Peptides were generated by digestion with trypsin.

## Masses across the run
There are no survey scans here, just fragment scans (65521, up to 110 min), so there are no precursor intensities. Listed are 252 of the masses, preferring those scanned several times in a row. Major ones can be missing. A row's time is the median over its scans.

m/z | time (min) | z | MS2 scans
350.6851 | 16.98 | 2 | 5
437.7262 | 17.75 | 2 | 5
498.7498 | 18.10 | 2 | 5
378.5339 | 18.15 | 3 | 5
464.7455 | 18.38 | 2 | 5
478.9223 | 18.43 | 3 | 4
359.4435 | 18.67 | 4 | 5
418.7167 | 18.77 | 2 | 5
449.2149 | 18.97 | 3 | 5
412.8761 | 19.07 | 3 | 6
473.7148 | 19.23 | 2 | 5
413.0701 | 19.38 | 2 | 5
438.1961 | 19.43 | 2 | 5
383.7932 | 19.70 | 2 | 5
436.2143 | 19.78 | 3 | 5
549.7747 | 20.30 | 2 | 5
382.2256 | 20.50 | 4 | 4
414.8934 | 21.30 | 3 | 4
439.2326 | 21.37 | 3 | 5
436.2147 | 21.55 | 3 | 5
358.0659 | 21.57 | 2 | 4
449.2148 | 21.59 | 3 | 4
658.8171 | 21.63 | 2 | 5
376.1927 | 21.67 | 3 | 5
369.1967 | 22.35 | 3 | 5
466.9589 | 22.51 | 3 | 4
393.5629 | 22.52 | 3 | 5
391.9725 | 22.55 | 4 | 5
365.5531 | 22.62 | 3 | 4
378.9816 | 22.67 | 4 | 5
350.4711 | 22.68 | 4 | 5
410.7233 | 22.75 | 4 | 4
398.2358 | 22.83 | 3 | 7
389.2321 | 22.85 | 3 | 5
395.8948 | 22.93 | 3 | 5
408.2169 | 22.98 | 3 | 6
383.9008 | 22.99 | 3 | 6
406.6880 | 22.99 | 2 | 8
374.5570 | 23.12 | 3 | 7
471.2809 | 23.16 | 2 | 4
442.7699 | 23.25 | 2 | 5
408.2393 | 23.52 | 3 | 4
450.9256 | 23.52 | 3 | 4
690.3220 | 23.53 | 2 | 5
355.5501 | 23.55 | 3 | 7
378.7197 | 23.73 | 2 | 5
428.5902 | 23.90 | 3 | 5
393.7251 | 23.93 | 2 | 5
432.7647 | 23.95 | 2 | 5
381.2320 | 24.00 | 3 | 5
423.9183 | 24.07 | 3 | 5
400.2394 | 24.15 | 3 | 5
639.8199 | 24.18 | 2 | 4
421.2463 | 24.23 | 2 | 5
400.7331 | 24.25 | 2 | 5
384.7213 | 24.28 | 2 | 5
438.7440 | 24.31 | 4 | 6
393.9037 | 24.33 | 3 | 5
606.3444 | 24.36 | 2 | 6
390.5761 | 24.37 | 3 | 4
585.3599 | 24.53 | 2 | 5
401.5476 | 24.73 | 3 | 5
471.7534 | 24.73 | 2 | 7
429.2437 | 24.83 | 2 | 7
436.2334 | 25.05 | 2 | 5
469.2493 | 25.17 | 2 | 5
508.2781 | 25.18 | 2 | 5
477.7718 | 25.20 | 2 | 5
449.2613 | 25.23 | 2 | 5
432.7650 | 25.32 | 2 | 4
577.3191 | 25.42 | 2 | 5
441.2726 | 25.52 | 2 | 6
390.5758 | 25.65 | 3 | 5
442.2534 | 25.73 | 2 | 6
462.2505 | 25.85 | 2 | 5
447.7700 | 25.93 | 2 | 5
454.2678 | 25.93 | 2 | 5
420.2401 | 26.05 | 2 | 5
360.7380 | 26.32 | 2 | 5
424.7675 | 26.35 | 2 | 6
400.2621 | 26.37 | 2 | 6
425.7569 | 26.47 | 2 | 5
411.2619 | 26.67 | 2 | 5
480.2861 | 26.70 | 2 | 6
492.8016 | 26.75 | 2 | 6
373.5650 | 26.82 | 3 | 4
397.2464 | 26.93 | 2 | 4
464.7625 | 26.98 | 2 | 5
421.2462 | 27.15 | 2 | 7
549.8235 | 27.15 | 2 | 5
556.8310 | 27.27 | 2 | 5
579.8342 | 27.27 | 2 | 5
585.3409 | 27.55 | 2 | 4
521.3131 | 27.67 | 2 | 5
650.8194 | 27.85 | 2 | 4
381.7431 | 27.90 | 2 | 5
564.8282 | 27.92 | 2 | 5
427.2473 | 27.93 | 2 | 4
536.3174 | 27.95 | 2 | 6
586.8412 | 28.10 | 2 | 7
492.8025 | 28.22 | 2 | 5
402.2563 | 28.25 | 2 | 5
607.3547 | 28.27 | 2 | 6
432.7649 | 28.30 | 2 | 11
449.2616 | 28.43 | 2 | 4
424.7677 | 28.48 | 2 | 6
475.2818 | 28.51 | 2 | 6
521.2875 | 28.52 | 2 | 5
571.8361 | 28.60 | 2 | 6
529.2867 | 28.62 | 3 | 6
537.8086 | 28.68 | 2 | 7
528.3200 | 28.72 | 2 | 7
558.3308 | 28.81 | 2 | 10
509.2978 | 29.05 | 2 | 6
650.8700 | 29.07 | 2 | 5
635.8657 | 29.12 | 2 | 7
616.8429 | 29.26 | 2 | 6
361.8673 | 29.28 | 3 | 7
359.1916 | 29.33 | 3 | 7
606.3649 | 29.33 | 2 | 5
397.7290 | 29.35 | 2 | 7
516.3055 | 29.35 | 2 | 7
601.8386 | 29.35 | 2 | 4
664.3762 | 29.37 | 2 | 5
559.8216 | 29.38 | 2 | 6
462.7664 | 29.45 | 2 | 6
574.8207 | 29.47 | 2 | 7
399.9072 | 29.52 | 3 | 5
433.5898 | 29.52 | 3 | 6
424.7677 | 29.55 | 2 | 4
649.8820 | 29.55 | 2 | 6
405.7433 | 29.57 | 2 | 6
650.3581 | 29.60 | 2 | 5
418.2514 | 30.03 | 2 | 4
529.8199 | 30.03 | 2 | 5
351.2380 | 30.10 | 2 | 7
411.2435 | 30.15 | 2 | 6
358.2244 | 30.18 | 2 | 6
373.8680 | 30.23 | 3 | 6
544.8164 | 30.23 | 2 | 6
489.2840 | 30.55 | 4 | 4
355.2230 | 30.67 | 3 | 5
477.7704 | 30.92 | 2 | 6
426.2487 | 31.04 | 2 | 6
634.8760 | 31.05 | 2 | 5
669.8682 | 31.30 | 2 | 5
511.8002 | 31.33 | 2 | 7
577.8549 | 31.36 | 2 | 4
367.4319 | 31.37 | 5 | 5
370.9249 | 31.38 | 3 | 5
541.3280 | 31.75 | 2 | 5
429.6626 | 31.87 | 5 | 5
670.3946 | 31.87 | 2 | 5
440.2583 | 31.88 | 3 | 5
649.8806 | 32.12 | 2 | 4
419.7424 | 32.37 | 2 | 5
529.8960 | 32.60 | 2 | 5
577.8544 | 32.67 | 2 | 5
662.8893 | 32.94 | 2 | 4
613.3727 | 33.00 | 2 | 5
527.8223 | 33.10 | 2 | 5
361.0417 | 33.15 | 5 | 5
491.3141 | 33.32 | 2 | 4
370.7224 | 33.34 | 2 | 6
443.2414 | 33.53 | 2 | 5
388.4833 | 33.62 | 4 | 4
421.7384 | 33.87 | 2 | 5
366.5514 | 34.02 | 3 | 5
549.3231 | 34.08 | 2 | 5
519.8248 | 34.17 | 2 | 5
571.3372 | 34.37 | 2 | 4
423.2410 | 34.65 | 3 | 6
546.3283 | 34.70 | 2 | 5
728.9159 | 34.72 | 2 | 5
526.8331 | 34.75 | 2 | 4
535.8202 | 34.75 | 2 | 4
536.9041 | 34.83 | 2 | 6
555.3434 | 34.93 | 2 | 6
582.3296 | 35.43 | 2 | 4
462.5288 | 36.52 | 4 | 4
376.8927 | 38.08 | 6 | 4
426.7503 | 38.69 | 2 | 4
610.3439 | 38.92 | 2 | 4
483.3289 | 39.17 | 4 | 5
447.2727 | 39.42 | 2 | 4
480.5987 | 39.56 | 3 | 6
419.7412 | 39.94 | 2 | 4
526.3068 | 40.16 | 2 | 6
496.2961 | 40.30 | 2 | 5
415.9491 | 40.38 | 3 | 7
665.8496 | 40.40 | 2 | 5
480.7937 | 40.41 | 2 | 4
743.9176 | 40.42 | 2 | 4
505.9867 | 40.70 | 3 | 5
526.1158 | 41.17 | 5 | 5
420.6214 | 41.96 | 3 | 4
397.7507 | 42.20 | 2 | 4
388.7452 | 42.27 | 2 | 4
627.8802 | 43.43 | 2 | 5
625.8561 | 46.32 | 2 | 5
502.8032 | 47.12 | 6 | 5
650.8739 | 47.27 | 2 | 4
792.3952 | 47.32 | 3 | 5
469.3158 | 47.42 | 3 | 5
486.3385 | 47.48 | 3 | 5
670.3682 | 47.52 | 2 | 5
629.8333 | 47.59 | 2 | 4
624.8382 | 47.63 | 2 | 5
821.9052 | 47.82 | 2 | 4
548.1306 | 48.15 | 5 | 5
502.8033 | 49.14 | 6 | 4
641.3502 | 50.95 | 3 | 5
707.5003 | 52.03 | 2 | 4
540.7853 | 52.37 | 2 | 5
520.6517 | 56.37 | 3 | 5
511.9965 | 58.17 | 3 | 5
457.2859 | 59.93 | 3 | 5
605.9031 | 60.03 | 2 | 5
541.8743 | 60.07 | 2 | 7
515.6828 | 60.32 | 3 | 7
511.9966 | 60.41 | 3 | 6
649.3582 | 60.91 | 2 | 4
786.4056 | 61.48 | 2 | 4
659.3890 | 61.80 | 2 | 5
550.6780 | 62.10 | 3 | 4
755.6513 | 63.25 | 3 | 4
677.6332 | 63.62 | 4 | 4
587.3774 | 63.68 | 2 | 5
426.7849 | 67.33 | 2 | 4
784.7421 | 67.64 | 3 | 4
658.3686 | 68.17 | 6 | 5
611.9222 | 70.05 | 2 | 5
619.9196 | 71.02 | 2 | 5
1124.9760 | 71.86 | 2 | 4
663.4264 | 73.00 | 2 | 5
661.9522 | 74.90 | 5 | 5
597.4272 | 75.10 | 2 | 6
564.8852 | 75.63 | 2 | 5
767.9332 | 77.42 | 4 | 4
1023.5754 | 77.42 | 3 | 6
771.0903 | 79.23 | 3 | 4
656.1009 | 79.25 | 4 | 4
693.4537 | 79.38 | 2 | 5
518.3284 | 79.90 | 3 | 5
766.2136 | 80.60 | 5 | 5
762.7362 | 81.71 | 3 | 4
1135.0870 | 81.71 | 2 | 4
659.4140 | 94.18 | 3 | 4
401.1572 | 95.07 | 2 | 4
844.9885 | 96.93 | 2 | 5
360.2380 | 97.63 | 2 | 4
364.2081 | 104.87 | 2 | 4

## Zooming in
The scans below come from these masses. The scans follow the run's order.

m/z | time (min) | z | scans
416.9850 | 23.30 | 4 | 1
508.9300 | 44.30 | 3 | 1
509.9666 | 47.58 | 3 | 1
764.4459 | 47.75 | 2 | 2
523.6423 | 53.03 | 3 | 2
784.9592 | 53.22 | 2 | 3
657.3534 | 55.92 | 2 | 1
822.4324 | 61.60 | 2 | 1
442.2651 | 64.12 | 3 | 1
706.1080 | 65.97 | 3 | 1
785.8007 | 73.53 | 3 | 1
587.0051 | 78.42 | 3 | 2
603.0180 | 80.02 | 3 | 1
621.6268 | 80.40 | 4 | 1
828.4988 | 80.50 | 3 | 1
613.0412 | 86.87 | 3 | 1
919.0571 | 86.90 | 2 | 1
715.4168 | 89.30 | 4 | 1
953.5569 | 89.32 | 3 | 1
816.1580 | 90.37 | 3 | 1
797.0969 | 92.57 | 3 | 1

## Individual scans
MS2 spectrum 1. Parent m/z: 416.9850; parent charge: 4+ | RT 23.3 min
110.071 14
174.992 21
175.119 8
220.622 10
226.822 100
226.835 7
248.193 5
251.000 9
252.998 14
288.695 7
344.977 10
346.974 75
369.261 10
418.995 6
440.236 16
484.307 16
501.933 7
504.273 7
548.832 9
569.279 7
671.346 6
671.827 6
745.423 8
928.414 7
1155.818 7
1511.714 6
Interpreted peaks: imm(H) (110.071); y1+ (175.119); y3++ (220.622); b1++ (369.261); y3+ (440.236); b3++ (484.307); b4++ (548.832); y4+ (569.279); y7+ (928.414)
Peptide call: (+304.21)-K(+304.21)TEEEHQR 99%

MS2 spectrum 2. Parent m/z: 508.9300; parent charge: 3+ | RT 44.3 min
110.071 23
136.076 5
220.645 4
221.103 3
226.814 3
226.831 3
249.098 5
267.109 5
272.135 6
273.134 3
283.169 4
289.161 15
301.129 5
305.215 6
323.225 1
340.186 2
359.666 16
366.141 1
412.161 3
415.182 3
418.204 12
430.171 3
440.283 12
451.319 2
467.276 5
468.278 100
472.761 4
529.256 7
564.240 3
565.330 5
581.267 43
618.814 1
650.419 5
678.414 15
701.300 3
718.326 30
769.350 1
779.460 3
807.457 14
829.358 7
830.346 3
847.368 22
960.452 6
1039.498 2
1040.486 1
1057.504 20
Interpreted peaks: imm(H) (110.071); imm(Y) (136.076); internal EH-H2O (249.098); internal EH (267.109); y2-NH3+ (272.135); internal HY-CO (273.134); y2+ (289.161); internal HY (301.129); tag ion (305.215); internal PIE (340.186); y5++ (359.666); internal EHY-H2O (412.161); y6-H2O++ (415.182); y3+ (418.204); internal EHY (430.171); a1+ (440.283); b1+ (468.278); b5++ (472.761); y8++ (529.256); y4-NH3+ (564.240); b2+ (565.330); y4+ (581.267); b7++ (618.814); a3+ (650.419); b3+ (678.414); y5-NH3+ (701.300); y5+ (718.326); internal PIEHYE (769.350); a4+ (779.460); b4+ (807.457); y6-H2O+ (829.358); y6-NH3+ (830.346); y6+ (847.368); y7+ (960.452); y8-H2O+ (1039.498); y8-NH3+ (1040.486); y8+ (1057.504)
Peptide call: (+304.21)-YPIEHYENR 99%

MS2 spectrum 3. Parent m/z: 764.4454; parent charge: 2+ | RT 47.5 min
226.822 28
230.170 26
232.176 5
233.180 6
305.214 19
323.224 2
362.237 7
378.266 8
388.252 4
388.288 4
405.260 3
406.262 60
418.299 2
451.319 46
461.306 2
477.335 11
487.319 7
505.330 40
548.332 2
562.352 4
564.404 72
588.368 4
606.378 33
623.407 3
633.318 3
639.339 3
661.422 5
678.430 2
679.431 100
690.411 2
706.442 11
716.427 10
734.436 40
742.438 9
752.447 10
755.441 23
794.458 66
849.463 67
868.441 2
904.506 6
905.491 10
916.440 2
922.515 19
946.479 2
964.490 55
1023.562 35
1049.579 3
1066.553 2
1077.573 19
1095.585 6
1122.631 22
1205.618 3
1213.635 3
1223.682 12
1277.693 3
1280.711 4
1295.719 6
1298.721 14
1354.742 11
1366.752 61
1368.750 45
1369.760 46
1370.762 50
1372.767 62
Interpreted peaks: tag ion (305.214); a1+ (378.266); b1+ (406.262); y1+ (451.319); y2+ (564.404); b3-H2O+ (588.368); b3+ (606.378); y3-H2O+ (661.422); y3+ (679.431); prec-H2O++ (755.441); b5+ (849.463); y5-H2O+ (904.506); y5-NH3+ (905.491); y5+ (922.515); b6-H2O+ (946.479); b6+ (964.490); a7+ (1049.579); b7+ (1077.573); y7+ (1122.631)
Peptide call: (+304.21)-TLSENDLK(+304.21) 70%

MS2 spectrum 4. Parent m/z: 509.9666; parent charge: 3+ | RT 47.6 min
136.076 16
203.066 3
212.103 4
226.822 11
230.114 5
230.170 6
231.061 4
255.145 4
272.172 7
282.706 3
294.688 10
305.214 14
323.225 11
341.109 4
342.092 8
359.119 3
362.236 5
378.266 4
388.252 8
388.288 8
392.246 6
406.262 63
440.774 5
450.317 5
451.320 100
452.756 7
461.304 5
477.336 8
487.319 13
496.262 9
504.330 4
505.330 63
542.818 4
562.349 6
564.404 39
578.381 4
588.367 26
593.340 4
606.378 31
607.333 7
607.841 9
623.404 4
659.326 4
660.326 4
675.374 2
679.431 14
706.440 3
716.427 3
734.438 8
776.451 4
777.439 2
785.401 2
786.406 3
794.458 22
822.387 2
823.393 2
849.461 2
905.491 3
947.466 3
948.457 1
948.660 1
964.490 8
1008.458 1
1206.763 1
Interpreted peaks: y2++ (282.706); tag ion (305.214); internal END-H2O (341.109); internal END (359.119); a1+ (378.266); b1+ (406.262); y1+ (451.320); y5-H2O++ (452.756); y2+ (564.404); a3+ (578.381); b3-H2O+ (588.367); b3+ (606.378); y3+ (679.431); y4-NH3+ (776.451); b5+ (849.461); y5-NH3+ (905.491); b6-NH3+ (947.466); b6+ (964.490)
Peptide call: (+304.21)-TLSENDLK(+304.21) 75%

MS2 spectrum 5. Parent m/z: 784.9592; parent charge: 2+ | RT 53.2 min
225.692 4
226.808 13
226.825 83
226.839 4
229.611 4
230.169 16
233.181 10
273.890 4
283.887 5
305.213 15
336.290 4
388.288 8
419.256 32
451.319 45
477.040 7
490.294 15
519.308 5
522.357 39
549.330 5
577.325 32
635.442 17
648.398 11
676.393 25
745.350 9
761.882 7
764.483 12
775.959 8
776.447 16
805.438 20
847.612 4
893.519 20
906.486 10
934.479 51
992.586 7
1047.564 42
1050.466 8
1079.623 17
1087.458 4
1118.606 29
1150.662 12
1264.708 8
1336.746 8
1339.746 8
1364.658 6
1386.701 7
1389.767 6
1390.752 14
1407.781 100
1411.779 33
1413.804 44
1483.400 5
Interpreted peaks: tag ion (305.213); b1+ (419.256); y1+ (451.319); b2+ (490.294); y2+ (522.357); a3+ (549.330); b3+ (577.325); y3+ (635.442); a4+ (648.398); b4+ (676.393); y4+ (764.483); prec-H2O++ (775.959); prec-NH3++ (776.447); b5+ (805.438); y5+ (893.519); a6+ (906.486); b6+ (934.479); y6+ (992.586); b7+ (1047.564); y7+ (1079.623); b8+ (1118.606); y8+ (1150.662)
Peptide call: (+304.21)-NASVEEIAK(+304.21) 99%

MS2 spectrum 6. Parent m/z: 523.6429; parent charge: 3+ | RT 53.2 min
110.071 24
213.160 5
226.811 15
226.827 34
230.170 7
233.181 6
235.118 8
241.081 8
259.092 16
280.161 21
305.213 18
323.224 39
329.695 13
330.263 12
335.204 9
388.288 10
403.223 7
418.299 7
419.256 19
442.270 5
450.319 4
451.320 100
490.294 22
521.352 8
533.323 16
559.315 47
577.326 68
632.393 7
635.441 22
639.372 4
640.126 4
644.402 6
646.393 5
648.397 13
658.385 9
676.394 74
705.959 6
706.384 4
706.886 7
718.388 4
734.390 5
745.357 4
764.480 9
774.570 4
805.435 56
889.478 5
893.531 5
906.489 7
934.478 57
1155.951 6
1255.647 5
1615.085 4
The same neutral mass as scan 5, at another charge and at about the same time. Recurring here: scan 5's b3+, b4+, b5+, b6+, y1+, y3+, y4+ and y5+.
Interpreted peaks: internal EE-H2O (241.081); internal EE (259.092); tag ion (305.213); b1+ (419.256); y1+ (451.320); b2+ (490.294); b3-H2O+ (559.315); b3+ (577.326); y3+ (635.441); a4+ (648.397); b4-H2O+ (658.385); b4+ (676.394); y4+ (764.480); b5+ (805.435); y5+ (893.531); a6+ (906.489); b6+ (934.478)
Peptide call: (+304.21)-NASVEEIAK(+304.21) 99%

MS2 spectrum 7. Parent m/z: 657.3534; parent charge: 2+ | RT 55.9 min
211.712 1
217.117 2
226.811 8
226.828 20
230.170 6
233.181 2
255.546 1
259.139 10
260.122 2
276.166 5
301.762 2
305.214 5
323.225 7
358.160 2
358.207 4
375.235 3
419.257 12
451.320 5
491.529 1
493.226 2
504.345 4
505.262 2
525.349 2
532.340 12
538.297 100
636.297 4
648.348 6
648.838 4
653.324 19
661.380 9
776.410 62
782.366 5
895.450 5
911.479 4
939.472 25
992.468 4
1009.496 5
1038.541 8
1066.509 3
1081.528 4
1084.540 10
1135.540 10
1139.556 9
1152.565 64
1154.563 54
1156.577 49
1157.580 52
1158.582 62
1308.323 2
Interpreted peaks: y2-NH3+ (259.139); y2+ (276.166); tag ion (305.214); internal IED (358.160); y3-NH3+ (358.207); y3+ (375.235); b1+ (419.257); a2+ (504.345); b2+ (532.340); y4+ (538.297); y5-NH3+ (636.297); prec-H2O++ (648.348); prec-NH3++ (648.838); y5+ (653.324); b3+ (661.380); b4+ (776.410); y6+ (782.366); y7+ (895.450); a5+ (911.479); b5+ (939.472); b6+ (1038.541)
Peptide call: (+304.21)-NIEDYVTR 99%

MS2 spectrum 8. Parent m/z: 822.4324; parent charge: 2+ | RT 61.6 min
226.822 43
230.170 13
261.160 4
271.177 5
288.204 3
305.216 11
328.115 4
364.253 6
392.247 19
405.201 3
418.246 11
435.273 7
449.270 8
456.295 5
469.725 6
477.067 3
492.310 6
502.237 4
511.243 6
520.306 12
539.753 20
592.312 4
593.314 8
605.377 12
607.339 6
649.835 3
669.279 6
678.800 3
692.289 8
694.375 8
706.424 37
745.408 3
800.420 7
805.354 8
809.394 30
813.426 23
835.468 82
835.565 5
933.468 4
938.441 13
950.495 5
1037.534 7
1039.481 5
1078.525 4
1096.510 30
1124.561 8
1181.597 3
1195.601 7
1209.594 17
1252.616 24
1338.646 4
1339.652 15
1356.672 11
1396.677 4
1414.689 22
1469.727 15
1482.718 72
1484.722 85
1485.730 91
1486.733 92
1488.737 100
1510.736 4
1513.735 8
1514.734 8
Interpreted peaks: y2-NH3+ (271.177); y2+ (288.204); tag ion (305.216); a1+ (364.253); b1+ (392.247); y3-NH3+ (418.246); y3+ (435.273); b2+ (449.270); a3+ (492.310); b3+ (520.306); y5+ (605.377); b4+ (607.339); b5+ (694.375); y6+ (706.424); b6+ (809.394); prec-H2O++ (813.426); y7+ (835.468); y8-NH3+ (933.468); b7+ (938.441); y8+ (950.495); y9+ (1037.534); b8+ (1039.481); b9+ (1096.510); y10+ (1124.561); a10+ (1181.597); y11+ (1195.601); b10+ (1209.594); y12+ (1252.616); b11-H2O+ (1338.646); b11+ (1356.672)
Peptide call: (+304.21)-SGASSDETGIFLR 99%

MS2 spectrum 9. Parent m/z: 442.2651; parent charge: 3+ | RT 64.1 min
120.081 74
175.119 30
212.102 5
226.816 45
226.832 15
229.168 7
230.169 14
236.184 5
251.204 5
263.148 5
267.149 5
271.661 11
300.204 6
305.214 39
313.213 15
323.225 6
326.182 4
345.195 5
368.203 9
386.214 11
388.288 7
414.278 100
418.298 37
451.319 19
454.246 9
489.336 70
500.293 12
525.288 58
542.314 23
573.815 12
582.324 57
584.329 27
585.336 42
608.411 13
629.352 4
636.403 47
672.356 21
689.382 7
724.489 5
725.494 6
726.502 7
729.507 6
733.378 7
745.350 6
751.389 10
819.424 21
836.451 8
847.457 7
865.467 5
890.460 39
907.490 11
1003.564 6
Interpreted peaks: imm(F) (120.081); y1+ (175.119); internal PN (212.102); y4-NH3++ (263.148); y4++ (271.661); tag ion (305.214); y5++ (345.195); internal PNR (368.203); b1+ (418.298); y7++ (454.246); b2+ (489.336); y4-NH3+ (525.288); y4+ (542.314); a3+ (608.411); b3+ (636.403); y5-NH3+ (672.356); y5+ (689.382); y6-NH3+ (819.424); y6+ (836.451); y7-NH3+ (890.460); y7+ (907.490)
Peptide call: (+304.21)-LAFFPNRR 99%

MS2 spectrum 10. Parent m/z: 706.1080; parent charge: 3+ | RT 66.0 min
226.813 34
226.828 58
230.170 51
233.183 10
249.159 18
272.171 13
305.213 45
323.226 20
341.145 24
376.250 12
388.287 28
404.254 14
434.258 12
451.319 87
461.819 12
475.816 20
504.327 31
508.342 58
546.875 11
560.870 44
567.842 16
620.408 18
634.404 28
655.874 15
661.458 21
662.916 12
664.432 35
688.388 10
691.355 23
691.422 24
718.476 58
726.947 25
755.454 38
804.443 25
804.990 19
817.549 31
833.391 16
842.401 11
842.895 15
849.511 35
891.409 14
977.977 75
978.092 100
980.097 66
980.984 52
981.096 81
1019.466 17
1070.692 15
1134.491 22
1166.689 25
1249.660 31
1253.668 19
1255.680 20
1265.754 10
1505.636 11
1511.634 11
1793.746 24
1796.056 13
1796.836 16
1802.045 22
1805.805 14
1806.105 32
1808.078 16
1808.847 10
Interpreted peaks: tag ion (305.213); y1+ (451.319); b4++ (475.816); b5++ (504.327); y2+ (508.342); b6++ (560.870); b7++ (634.404); b8++ (662.916); y4+ (664.432); b9++ (691.422); b10++ (726.947); b11++ (755.454); b12++ (804.990); y7+ (849.511); y10+ (1166.689); y11+ (1265.754)
Peptide call: (+304.21)-GGK(+304.21)VGLFGGAGVGK(+304.21) 99%

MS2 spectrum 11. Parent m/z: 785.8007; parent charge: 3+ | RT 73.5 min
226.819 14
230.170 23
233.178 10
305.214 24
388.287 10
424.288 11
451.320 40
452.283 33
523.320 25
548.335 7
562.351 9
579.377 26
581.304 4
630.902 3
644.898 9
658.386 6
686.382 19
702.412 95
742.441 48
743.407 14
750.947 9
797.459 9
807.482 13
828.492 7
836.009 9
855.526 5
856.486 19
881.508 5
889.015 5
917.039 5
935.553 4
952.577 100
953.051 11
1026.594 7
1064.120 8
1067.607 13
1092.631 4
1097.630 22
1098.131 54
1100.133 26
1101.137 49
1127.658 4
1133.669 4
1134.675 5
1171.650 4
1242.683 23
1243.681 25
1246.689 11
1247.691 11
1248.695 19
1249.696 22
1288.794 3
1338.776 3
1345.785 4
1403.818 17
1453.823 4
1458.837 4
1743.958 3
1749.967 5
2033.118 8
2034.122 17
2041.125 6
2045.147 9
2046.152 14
Interpreted peaks: tag ion (305.214); a1+ (424.288); y1+ (451.320); b1+ (452.283); b2+ (523.320); internal K(+304.21)D (548.335); y2-NH3+ (562.351); y2+ (579.377); b6++ (644.898); a3+ (658.386); b3+ (686.382); b7++ (702.412); y3+ (742.441); b4+ (743.407); b9++ (807.482); a5+ (828.492); y4+ (855.526); b5+ (856.486); b10++ (889.015); y10++ (917.039); y5-NH3+ (935.553); y5+ (952.577); b11++ (953.051); y6+ (1067.607); b6+ (1288.794); b7+ (1403.818)
Peptide call: (+304.21)-FAYGIK(+304.21)DPIYQK(+304.21) 99%

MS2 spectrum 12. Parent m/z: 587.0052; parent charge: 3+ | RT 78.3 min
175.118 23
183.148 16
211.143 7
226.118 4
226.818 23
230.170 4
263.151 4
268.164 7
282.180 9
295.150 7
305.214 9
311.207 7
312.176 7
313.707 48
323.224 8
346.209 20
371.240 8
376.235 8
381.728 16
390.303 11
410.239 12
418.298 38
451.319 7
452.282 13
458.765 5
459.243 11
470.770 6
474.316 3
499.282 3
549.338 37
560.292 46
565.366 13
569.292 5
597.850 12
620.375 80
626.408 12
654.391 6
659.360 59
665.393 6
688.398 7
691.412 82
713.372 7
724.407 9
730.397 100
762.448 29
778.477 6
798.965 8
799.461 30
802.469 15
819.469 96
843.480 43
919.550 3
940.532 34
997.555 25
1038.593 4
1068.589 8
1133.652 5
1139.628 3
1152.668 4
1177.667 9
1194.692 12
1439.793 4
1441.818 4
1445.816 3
Interpreted peaks: y1+ (175.118); internal PL-CO (183.148); internal PL (211.143); internal AGP (226.118); internal GPL (268.164); internal PLA (282.180); y2-NH3+ (295.150); tag ion (305.214); y2+ (312.176); a1+ (390.303); b1+ (418.298); y3+ (459.243); y8++ (470.770); y9++ (499.282); b2+ (549.338); y4+ (560.292); b3+ (620.375); y5+ (659.360); b4+ (691.412); y6-NH3+ (713.372); y6+ (730.397); b5+ (762.448); b6+ (819.469); y7+ (843.480); y8+ (940.532); y9+ (997.555); y10+ (1068.589); y11+ (1139.628)
Peptide call: (+304.21)-IMAAAGPLAVTFHR 99%

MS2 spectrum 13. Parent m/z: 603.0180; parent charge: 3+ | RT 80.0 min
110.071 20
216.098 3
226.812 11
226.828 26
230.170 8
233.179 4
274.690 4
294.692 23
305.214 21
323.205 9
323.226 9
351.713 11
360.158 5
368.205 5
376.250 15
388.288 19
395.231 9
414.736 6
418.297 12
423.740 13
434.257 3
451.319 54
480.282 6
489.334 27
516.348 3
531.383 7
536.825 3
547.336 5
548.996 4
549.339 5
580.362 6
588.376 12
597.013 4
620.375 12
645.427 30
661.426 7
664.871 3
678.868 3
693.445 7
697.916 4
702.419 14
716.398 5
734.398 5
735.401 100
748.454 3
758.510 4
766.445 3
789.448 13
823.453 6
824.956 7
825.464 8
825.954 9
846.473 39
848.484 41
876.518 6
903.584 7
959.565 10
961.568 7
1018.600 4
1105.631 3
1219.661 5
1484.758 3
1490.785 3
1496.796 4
Interpreted peaks: imm(H) (110.071); y2++ (294.692); tag ion (305.214); y3++ (323.205); y4++ (351.713); internal LMD (360.158); b1+ (376.250); y5++ (395.231); y6-H2O++ (414.736); y6++ (423.740); y1+ (451.319); y7++ (480.282); b2+ (489.334); y8++ (536.825); y2+ (588.376); prec-H2O+++ (597.013); b3+ (620.375); b11++ (678.868); y4+ (702.419); y11++ (716.398); b4+ (735.401); y5+ (789.448); y6+ (846.473); b5+ (848.484); y7+ (959.565); b6+ (961.568); b8+ (1105.631); b10+ (1219.661)
Peptide call: (+304.21)-ALMDLLGSGGHK(+304.21) 99%

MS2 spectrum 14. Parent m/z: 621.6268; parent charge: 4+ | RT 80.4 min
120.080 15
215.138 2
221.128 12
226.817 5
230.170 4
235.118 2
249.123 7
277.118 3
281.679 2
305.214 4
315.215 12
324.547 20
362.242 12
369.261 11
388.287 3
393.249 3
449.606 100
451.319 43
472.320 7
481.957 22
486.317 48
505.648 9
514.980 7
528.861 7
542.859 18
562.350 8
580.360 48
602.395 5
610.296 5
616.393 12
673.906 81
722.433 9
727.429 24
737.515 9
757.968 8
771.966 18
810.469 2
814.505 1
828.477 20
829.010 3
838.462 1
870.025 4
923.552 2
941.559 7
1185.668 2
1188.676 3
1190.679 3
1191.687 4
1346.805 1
Interpreted peaks: imm(F) (120.080); internal LT (215.138); internal TF-CO (221.128); internal PH (235.118); internal TF (249.123); internal FE (277.118); y2-H2O++ (281.679); tag ion (305.214); b3+++ (324.547); b4+++ (362.242); b1++ (369.261); b6+++ (449.606); y1+ (451.319); b7+++ (481.957); b3++ (486.317); b8+++ (514.980); b4++ (542.859); y2-H2O+ (562.350); y2+ (580.360); internal PHLFD (610.296); b5++ (616.393); b6++ (673.906); b7++ (722.433); y3+ (727.429); b1+ (737.515); b8++ (771.966); y4-H2O+ (810.469); y4+ (828.477); b10-H2O++ (870.025); y5-H2O+ (923.552); y5+ (941.559); b6+ (1346.805)
Peptide call: (+304.21)-K(+304.21)PHLFDPVLTFEK(+304.21) 99%

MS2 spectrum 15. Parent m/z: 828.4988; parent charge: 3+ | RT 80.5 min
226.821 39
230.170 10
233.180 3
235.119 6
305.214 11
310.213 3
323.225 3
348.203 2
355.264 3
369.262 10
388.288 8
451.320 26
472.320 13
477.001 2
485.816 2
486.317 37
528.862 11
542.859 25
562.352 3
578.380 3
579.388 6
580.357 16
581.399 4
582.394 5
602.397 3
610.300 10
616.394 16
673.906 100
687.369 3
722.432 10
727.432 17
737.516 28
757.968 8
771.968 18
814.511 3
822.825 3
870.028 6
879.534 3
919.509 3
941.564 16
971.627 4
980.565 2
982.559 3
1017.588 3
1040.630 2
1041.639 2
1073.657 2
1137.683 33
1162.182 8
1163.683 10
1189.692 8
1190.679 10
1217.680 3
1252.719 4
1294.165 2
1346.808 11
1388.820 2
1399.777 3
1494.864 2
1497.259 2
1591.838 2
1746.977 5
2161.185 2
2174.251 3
The same neutral mass as scan 14, at another charge and at about the same time. Shared peaks include scan 14's b6+, b6++, b7++, b8++, y1+, y2+, y3+ and y5+.
Interpreted peaks: internal PH (235.119); tag ion (305.214); internal PVL (310.213); internal PHL (348.203); b1++ (369.262); y1+ (451.320); b3++ (486.317); b4++ (542.859); y2-H2O+ (562.352); y2+ (580.357); internal PHLFD (610.300); b5++ (616.394); b6++ (673.906); internal PVLTFE (687.369); b7++ (722.432); y3+ (727.432); b1+ (737.516); b8++ (771.968); prec-NH3+++ (822.825); b10-H2O++ (870.028); y5+ (941.564); b3+ (971.627); y6+ (1040.630); y6+ iso1 (1041.639); y7+ (1137.683); y8+ (1252.719); b6+ (1346.808); y9+ (1399.777); y10-H2O+ (1494.864); y12+ (1746.977)
Peptide call: (+304.21)-K(+304.21)PHLFDPVLTFEK(+304.21) 99%

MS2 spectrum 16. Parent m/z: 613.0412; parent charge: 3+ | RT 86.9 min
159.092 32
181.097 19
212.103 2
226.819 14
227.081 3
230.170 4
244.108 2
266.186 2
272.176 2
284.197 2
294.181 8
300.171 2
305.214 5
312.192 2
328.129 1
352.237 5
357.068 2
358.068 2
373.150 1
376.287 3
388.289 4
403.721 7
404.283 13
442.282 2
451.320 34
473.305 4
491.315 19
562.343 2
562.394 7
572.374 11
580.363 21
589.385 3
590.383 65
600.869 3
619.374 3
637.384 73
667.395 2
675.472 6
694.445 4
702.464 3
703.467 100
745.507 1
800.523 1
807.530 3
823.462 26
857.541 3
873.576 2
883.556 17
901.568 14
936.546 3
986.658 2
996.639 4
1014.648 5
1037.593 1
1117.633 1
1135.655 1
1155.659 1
Interpreted peaks: imm(W) (159.092); internal WG (244.108); internal LW-CO (272.176); internal LPT-H2O (294.181); internal LW (300.171); tag ion (305.214); internal LPT (312.192); internal WGE (373.150); a1+ (376.287); y4-NH3++ (403.721); b1+ (404.283); y1+ (451.320); b2-H2O+ (473.305); b2+ (491.315); b3-H2O+ (572.374); y2+ (580.363); b3+ (590.383); y3-H2O+ (619.374); y3+ (637.384); a4+ (675.472); b4+ (703.467); b5+ (800.523); y4+ (823.462); a6+ (873.576); b6-H2O+ (883.556); b6+ (901.568); y5+ (936.546); a7+ (986.658); b7-H2O+ (996.639); b7+ (1014.648); y6+ (1037.593)
Peptide call: (+304.21)-VSVLPTLWGEK(+304.21) 99%

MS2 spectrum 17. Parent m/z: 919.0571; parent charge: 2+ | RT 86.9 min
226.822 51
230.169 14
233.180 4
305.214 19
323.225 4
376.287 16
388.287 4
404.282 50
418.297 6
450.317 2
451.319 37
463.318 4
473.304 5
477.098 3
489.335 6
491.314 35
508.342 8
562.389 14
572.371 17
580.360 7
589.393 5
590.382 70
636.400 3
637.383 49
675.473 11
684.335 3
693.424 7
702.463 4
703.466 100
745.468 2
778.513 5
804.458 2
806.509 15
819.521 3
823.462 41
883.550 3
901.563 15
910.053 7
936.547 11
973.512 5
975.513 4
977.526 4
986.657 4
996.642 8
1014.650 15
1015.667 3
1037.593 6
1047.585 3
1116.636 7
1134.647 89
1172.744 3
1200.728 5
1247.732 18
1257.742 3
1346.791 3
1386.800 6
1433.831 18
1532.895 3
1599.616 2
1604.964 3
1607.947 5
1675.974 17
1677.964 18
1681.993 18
The same neutral mass as scan 16, at another charge and at about the same time. Shared peaks include scan 16's b6+, b7+, y1+, y2+, y3+, y4+, y5+ and y6+.
Interpreted peaks: tag ion (305.214); a1+ (376.287); b1+ (404.282); y1+ (451.319); a2+ (463.318); b2-H2O+ (473.304); b2+ (491.314); a3+ (562.389); b3-H2O+ (572.371); y2+ (580.360); b3+ (590.382); y3+ (637.383); a4+ (675.473); internal PTLWGE (684.335); b4+ (703.466); y4+ (823.462); b6-H2O+ (883.550); b6+ (901.563); prec-H2O++ (910.053); y5+ (936.547); a7+ (986.657); b7-H2O+ (996.642); b7+ (1014.650); y6+ (1037.593); y7-H2O+ (1116.636); y7+ (1134.647); b8+ (1200.728); y8+ (1247.732); b9+ (1257.742); y9+ (1346.791); b10+ (1386.800); y10+ (1433.831)
Peptide call: (+304.21)-VSVLPTLWGEK(+304.21) 99%

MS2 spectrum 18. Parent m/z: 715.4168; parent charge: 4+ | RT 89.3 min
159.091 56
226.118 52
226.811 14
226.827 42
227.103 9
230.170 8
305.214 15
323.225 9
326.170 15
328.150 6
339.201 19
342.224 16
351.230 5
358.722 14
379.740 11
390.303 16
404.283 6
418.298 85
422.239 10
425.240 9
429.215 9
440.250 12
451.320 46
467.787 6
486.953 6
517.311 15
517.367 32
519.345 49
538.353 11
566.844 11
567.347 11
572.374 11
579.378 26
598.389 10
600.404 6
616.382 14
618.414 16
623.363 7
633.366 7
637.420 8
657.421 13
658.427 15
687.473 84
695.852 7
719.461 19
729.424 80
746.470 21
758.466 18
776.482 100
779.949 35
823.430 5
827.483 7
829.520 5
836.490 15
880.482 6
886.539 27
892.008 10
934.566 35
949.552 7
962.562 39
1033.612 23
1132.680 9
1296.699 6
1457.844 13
Interpreted peaks: imm(W) (159.091); internal PQ (226.118); internal PE (227.103); tag ion (305.214); internal PEV (326.170); internal TPE (328.150); internal PQL (339.201); y3++ (358.722); a1+ (390.303); b1+ (418.298); internal PEVV (425.240); internal PQLT (440.250); y1+ (451.320); y6++ (517.311); b2+ (517.367); y7++ (566.844); y7++ iso1 (567.347); y2+ (579.378); b3-H2O+ (600.404); y8++ (616.382); b3+ (618.414); b4+ (719.461); y10++ (729.424); b5-H2O+ (758.466); b5+ (776.482); y11++ (779.949); y12-H2O++ (827.483); y4+ (829.520); y12++ (836.490); y5+ (886.539); y13-NH3++ (892.008); a6+ (934.566); b6+ (962.562); y6+ (1033.612); y7+ (1132.680); y10+ (1457.844)
Peptide call: (+304.21)-LVTTGWPQLTPEVVFGLHQK(+304.21) 99%

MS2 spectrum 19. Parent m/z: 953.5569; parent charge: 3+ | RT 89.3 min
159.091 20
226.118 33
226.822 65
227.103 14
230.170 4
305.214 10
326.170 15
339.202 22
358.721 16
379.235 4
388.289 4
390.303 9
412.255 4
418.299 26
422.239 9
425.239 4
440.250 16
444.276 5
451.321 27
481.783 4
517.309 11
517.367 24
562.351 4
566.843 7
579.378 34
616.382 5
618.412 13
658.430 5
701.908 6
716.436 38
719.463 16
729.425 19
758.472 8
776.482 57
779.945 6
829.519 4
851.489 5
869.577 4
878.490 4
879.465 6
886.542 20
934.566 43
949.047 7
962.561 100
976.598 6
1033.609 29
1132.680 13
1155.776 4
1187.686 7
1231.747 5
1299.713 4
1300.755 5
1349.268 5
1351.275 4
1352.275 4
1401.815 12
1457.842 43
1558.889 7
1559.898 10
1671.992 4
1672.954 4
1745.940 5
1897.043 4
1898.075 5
Same neutral mass as scan 18, at another charge and at about the same time. Recurring here: scan 18's y6+, y6++, y7+, y7++, y8++, y10+, y10++ and y11++.
Interpreted peaks: imm(W) (159.091); internal PQ (226.118); internal PE (227.103); tag ion (305.214); internal PEV (326.170); internal PQL (339.202); y3++ (358.721); a1+ (390.303); b1+ (418.299); internal PEVV (425.239); internal PQLT (440.250); y1+ (451.321); y6++ (517.309); b2+ (517.367); y2-NH3+ (562.351); y7++ (566.843); y2+ (579.378); y8++ (616.382); b3+ (618.412); y3+ (716.436); b4+ (719.463); y10++ (729.425); b5-H2O+ (758.472); b5+ (776.482); y11++ (779.945); y4+ (829.519); y5+ (886.542); a6+ (934.566); y14++ (949.047); b6+ (962.561); y6+ (1033.609); y7+ (1132.680); y8+ (1231.747); b9+ (1300.755); b10+ (1401.815); y10+ (1457.842); y11+ (1558.889); y11+ iso1 (1559.898)
Peptide call: (+304.21)-LVTTGWPQLTPEVVFGLHQK(+304.21) 90%

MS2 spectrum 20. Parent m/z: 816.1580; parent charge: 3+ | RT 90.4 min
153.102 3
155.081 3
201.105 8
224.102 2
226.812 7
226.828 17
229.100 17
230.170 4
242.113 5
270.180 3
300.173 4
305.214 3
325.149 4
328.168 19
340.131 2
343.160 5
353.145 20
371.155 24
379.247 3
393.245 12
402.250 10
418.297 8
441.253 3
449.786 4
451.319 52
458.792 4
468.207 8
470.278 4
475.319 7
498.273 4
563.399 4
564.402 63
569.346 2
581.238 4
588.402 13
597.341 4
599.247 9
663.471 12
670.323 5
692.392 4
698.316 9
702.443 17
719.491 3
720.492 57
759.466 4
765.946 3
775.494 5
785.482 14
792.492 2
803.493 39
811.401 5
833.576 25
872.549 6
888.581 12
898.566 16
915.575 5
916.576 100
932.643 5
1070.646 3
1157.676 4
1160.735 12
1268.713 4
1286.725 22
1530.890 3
Interpreted peaks: internal PG (155.081); internal PM-CO (201.105); internal PGS-H2O (224.102); internal PM (229.100); internal PGS (242.113); internal VLG (270.180); tag ion (305.214); internal PMV (328.168); internal PGSE (371.155); b1+ (418.297); internal PMVL (441.253); y1+ (451.319); internal PGSEP (468.207); b2+ (475.319); internal PMVLG (498.273); y2+ (564.402); b3+ (588.402); internal PMVLGV (597.341); internal PGSEPM (599.247); y3+ (663.471); b4+ (702.443); y4+ (720.492); y12++ (765.946); a5+ (775.494); b5-H2O+ (785.482); b5+ (803.493); y5+ (833.576); a6+ (888.581); b6-H2O+ (898.566); b6+ (916.576); y6+ (932.643); b8+ (1070.646); b9+ (1157.676); y8+ (1160.735); b10-H2O+ (1268.713); b10+ (1286.725); y12+ (1530.890)
Peptide call: (+304.21)-LGLNTLPGSEPMVLGVLK(+304.21) 99%

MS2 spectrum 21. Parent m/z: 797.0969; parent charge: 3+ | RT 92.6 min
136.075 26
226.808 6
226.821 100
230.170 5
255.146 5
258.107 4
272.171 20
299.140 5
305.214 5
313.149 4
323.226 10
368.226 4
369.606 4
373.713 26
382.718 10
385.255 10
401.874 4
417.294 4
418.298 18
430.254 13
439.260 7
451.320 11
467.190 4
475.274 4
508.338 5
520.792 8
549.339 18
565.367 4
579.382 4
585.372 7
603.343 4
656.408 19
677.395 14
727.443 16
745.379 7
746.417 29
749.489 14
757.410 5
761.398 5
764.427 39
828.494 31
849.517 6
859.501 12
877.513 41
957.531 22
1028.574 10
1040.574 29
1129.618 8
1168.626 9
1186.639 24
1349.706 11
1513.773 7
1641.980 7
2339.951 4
Interpreted peaks: imm(Y) (136.075); y2-NH3+ (255.146); y2+ (272.171); tag ion (305.214); y3-NH3+ (368.226); y3+ (385.255); b1+ (418.298); b2+ (549.339); y5+ (585.372); y6+ (656.408); b3+ (677.395); y7+ (727.443); b4-H2O+ (746.417); b4+ (764.427); y8+ (828.494); a5+ (849.517); b5-H2O+ (859.501); b5+ (877.513); y9+ (957.531); y10+ (1028.574); b6+ (1040.574); y11+ (1129.618); y12-H2O+ (1168.626); y12+ (1186.639); y13+ (1349.706)
Peptide call: (+304.21)-LMQSIYYGTAETAASILPR 99%

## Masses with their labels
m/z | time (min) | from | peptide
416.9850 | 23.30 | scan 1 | (+304.21)-K(+304.21)TEEEHQR
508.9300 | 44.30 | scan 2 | (+304.21)-YPIEHYENR
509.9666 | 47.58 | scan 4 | (+304.21)-TLSENDLK(+304.21) (uncertain)
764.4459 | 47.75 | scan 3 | (+304.21)-TLSENDLK(+304.21) (uncertain)
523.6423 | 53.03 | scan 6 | (+304.21)-NASVEEIAK(+304.21)
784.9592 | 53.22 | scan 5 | (+304.21)-NASVEEIAK(+304.21)
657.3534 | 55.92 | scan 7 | (+304.21)-NIEDYVTR
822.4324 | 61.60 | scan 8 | (+304.21)-SGASSDETGIFLR
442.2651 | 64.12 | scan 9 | (+304.21)-LAFFPNRR
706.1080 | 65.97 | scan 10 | (+304.21)-GGK(+304.21)VGLFGGAGVGK(+304.21)
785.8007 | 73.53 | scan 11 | (+304.21)-FAYGIK(+304.21)DPIYQK(+304.21)
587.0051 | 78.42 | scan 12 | (+304.21)-IMAAAGPLAVTFHR
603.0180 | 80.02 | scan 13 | (+304.21)-ALMDLLGSGGHK(+304.21)
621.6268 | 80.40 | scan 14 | (+304.21)-K(+304.21)PHLFDPVLTFEK(+304.21)
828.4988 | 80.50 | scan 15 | (+304.21)-K(+304.21)PHLFDPVLTFEK(+304.21)
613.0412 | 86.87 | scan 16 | (+304.21)-VSVLPTLWGEK(+304.21)
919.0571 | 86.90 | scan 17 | (+304.21)-VSVLPTLWGEK(+304.21)
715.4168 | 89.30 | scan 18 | (+304.21)-LVTTGWPQLTPEVVFGLHQK(+304.21)
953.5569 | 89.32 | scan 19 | (+304.21)-LVTTGWPQLTPEVVFGLHQK(+304.21)
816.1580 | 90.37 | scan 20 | (+304.21)-LGLNTLPGSEPMVLGVLK(+304.21)
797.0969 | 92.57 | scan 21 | (+304.21)-LMQSIYYGTAETAASILPR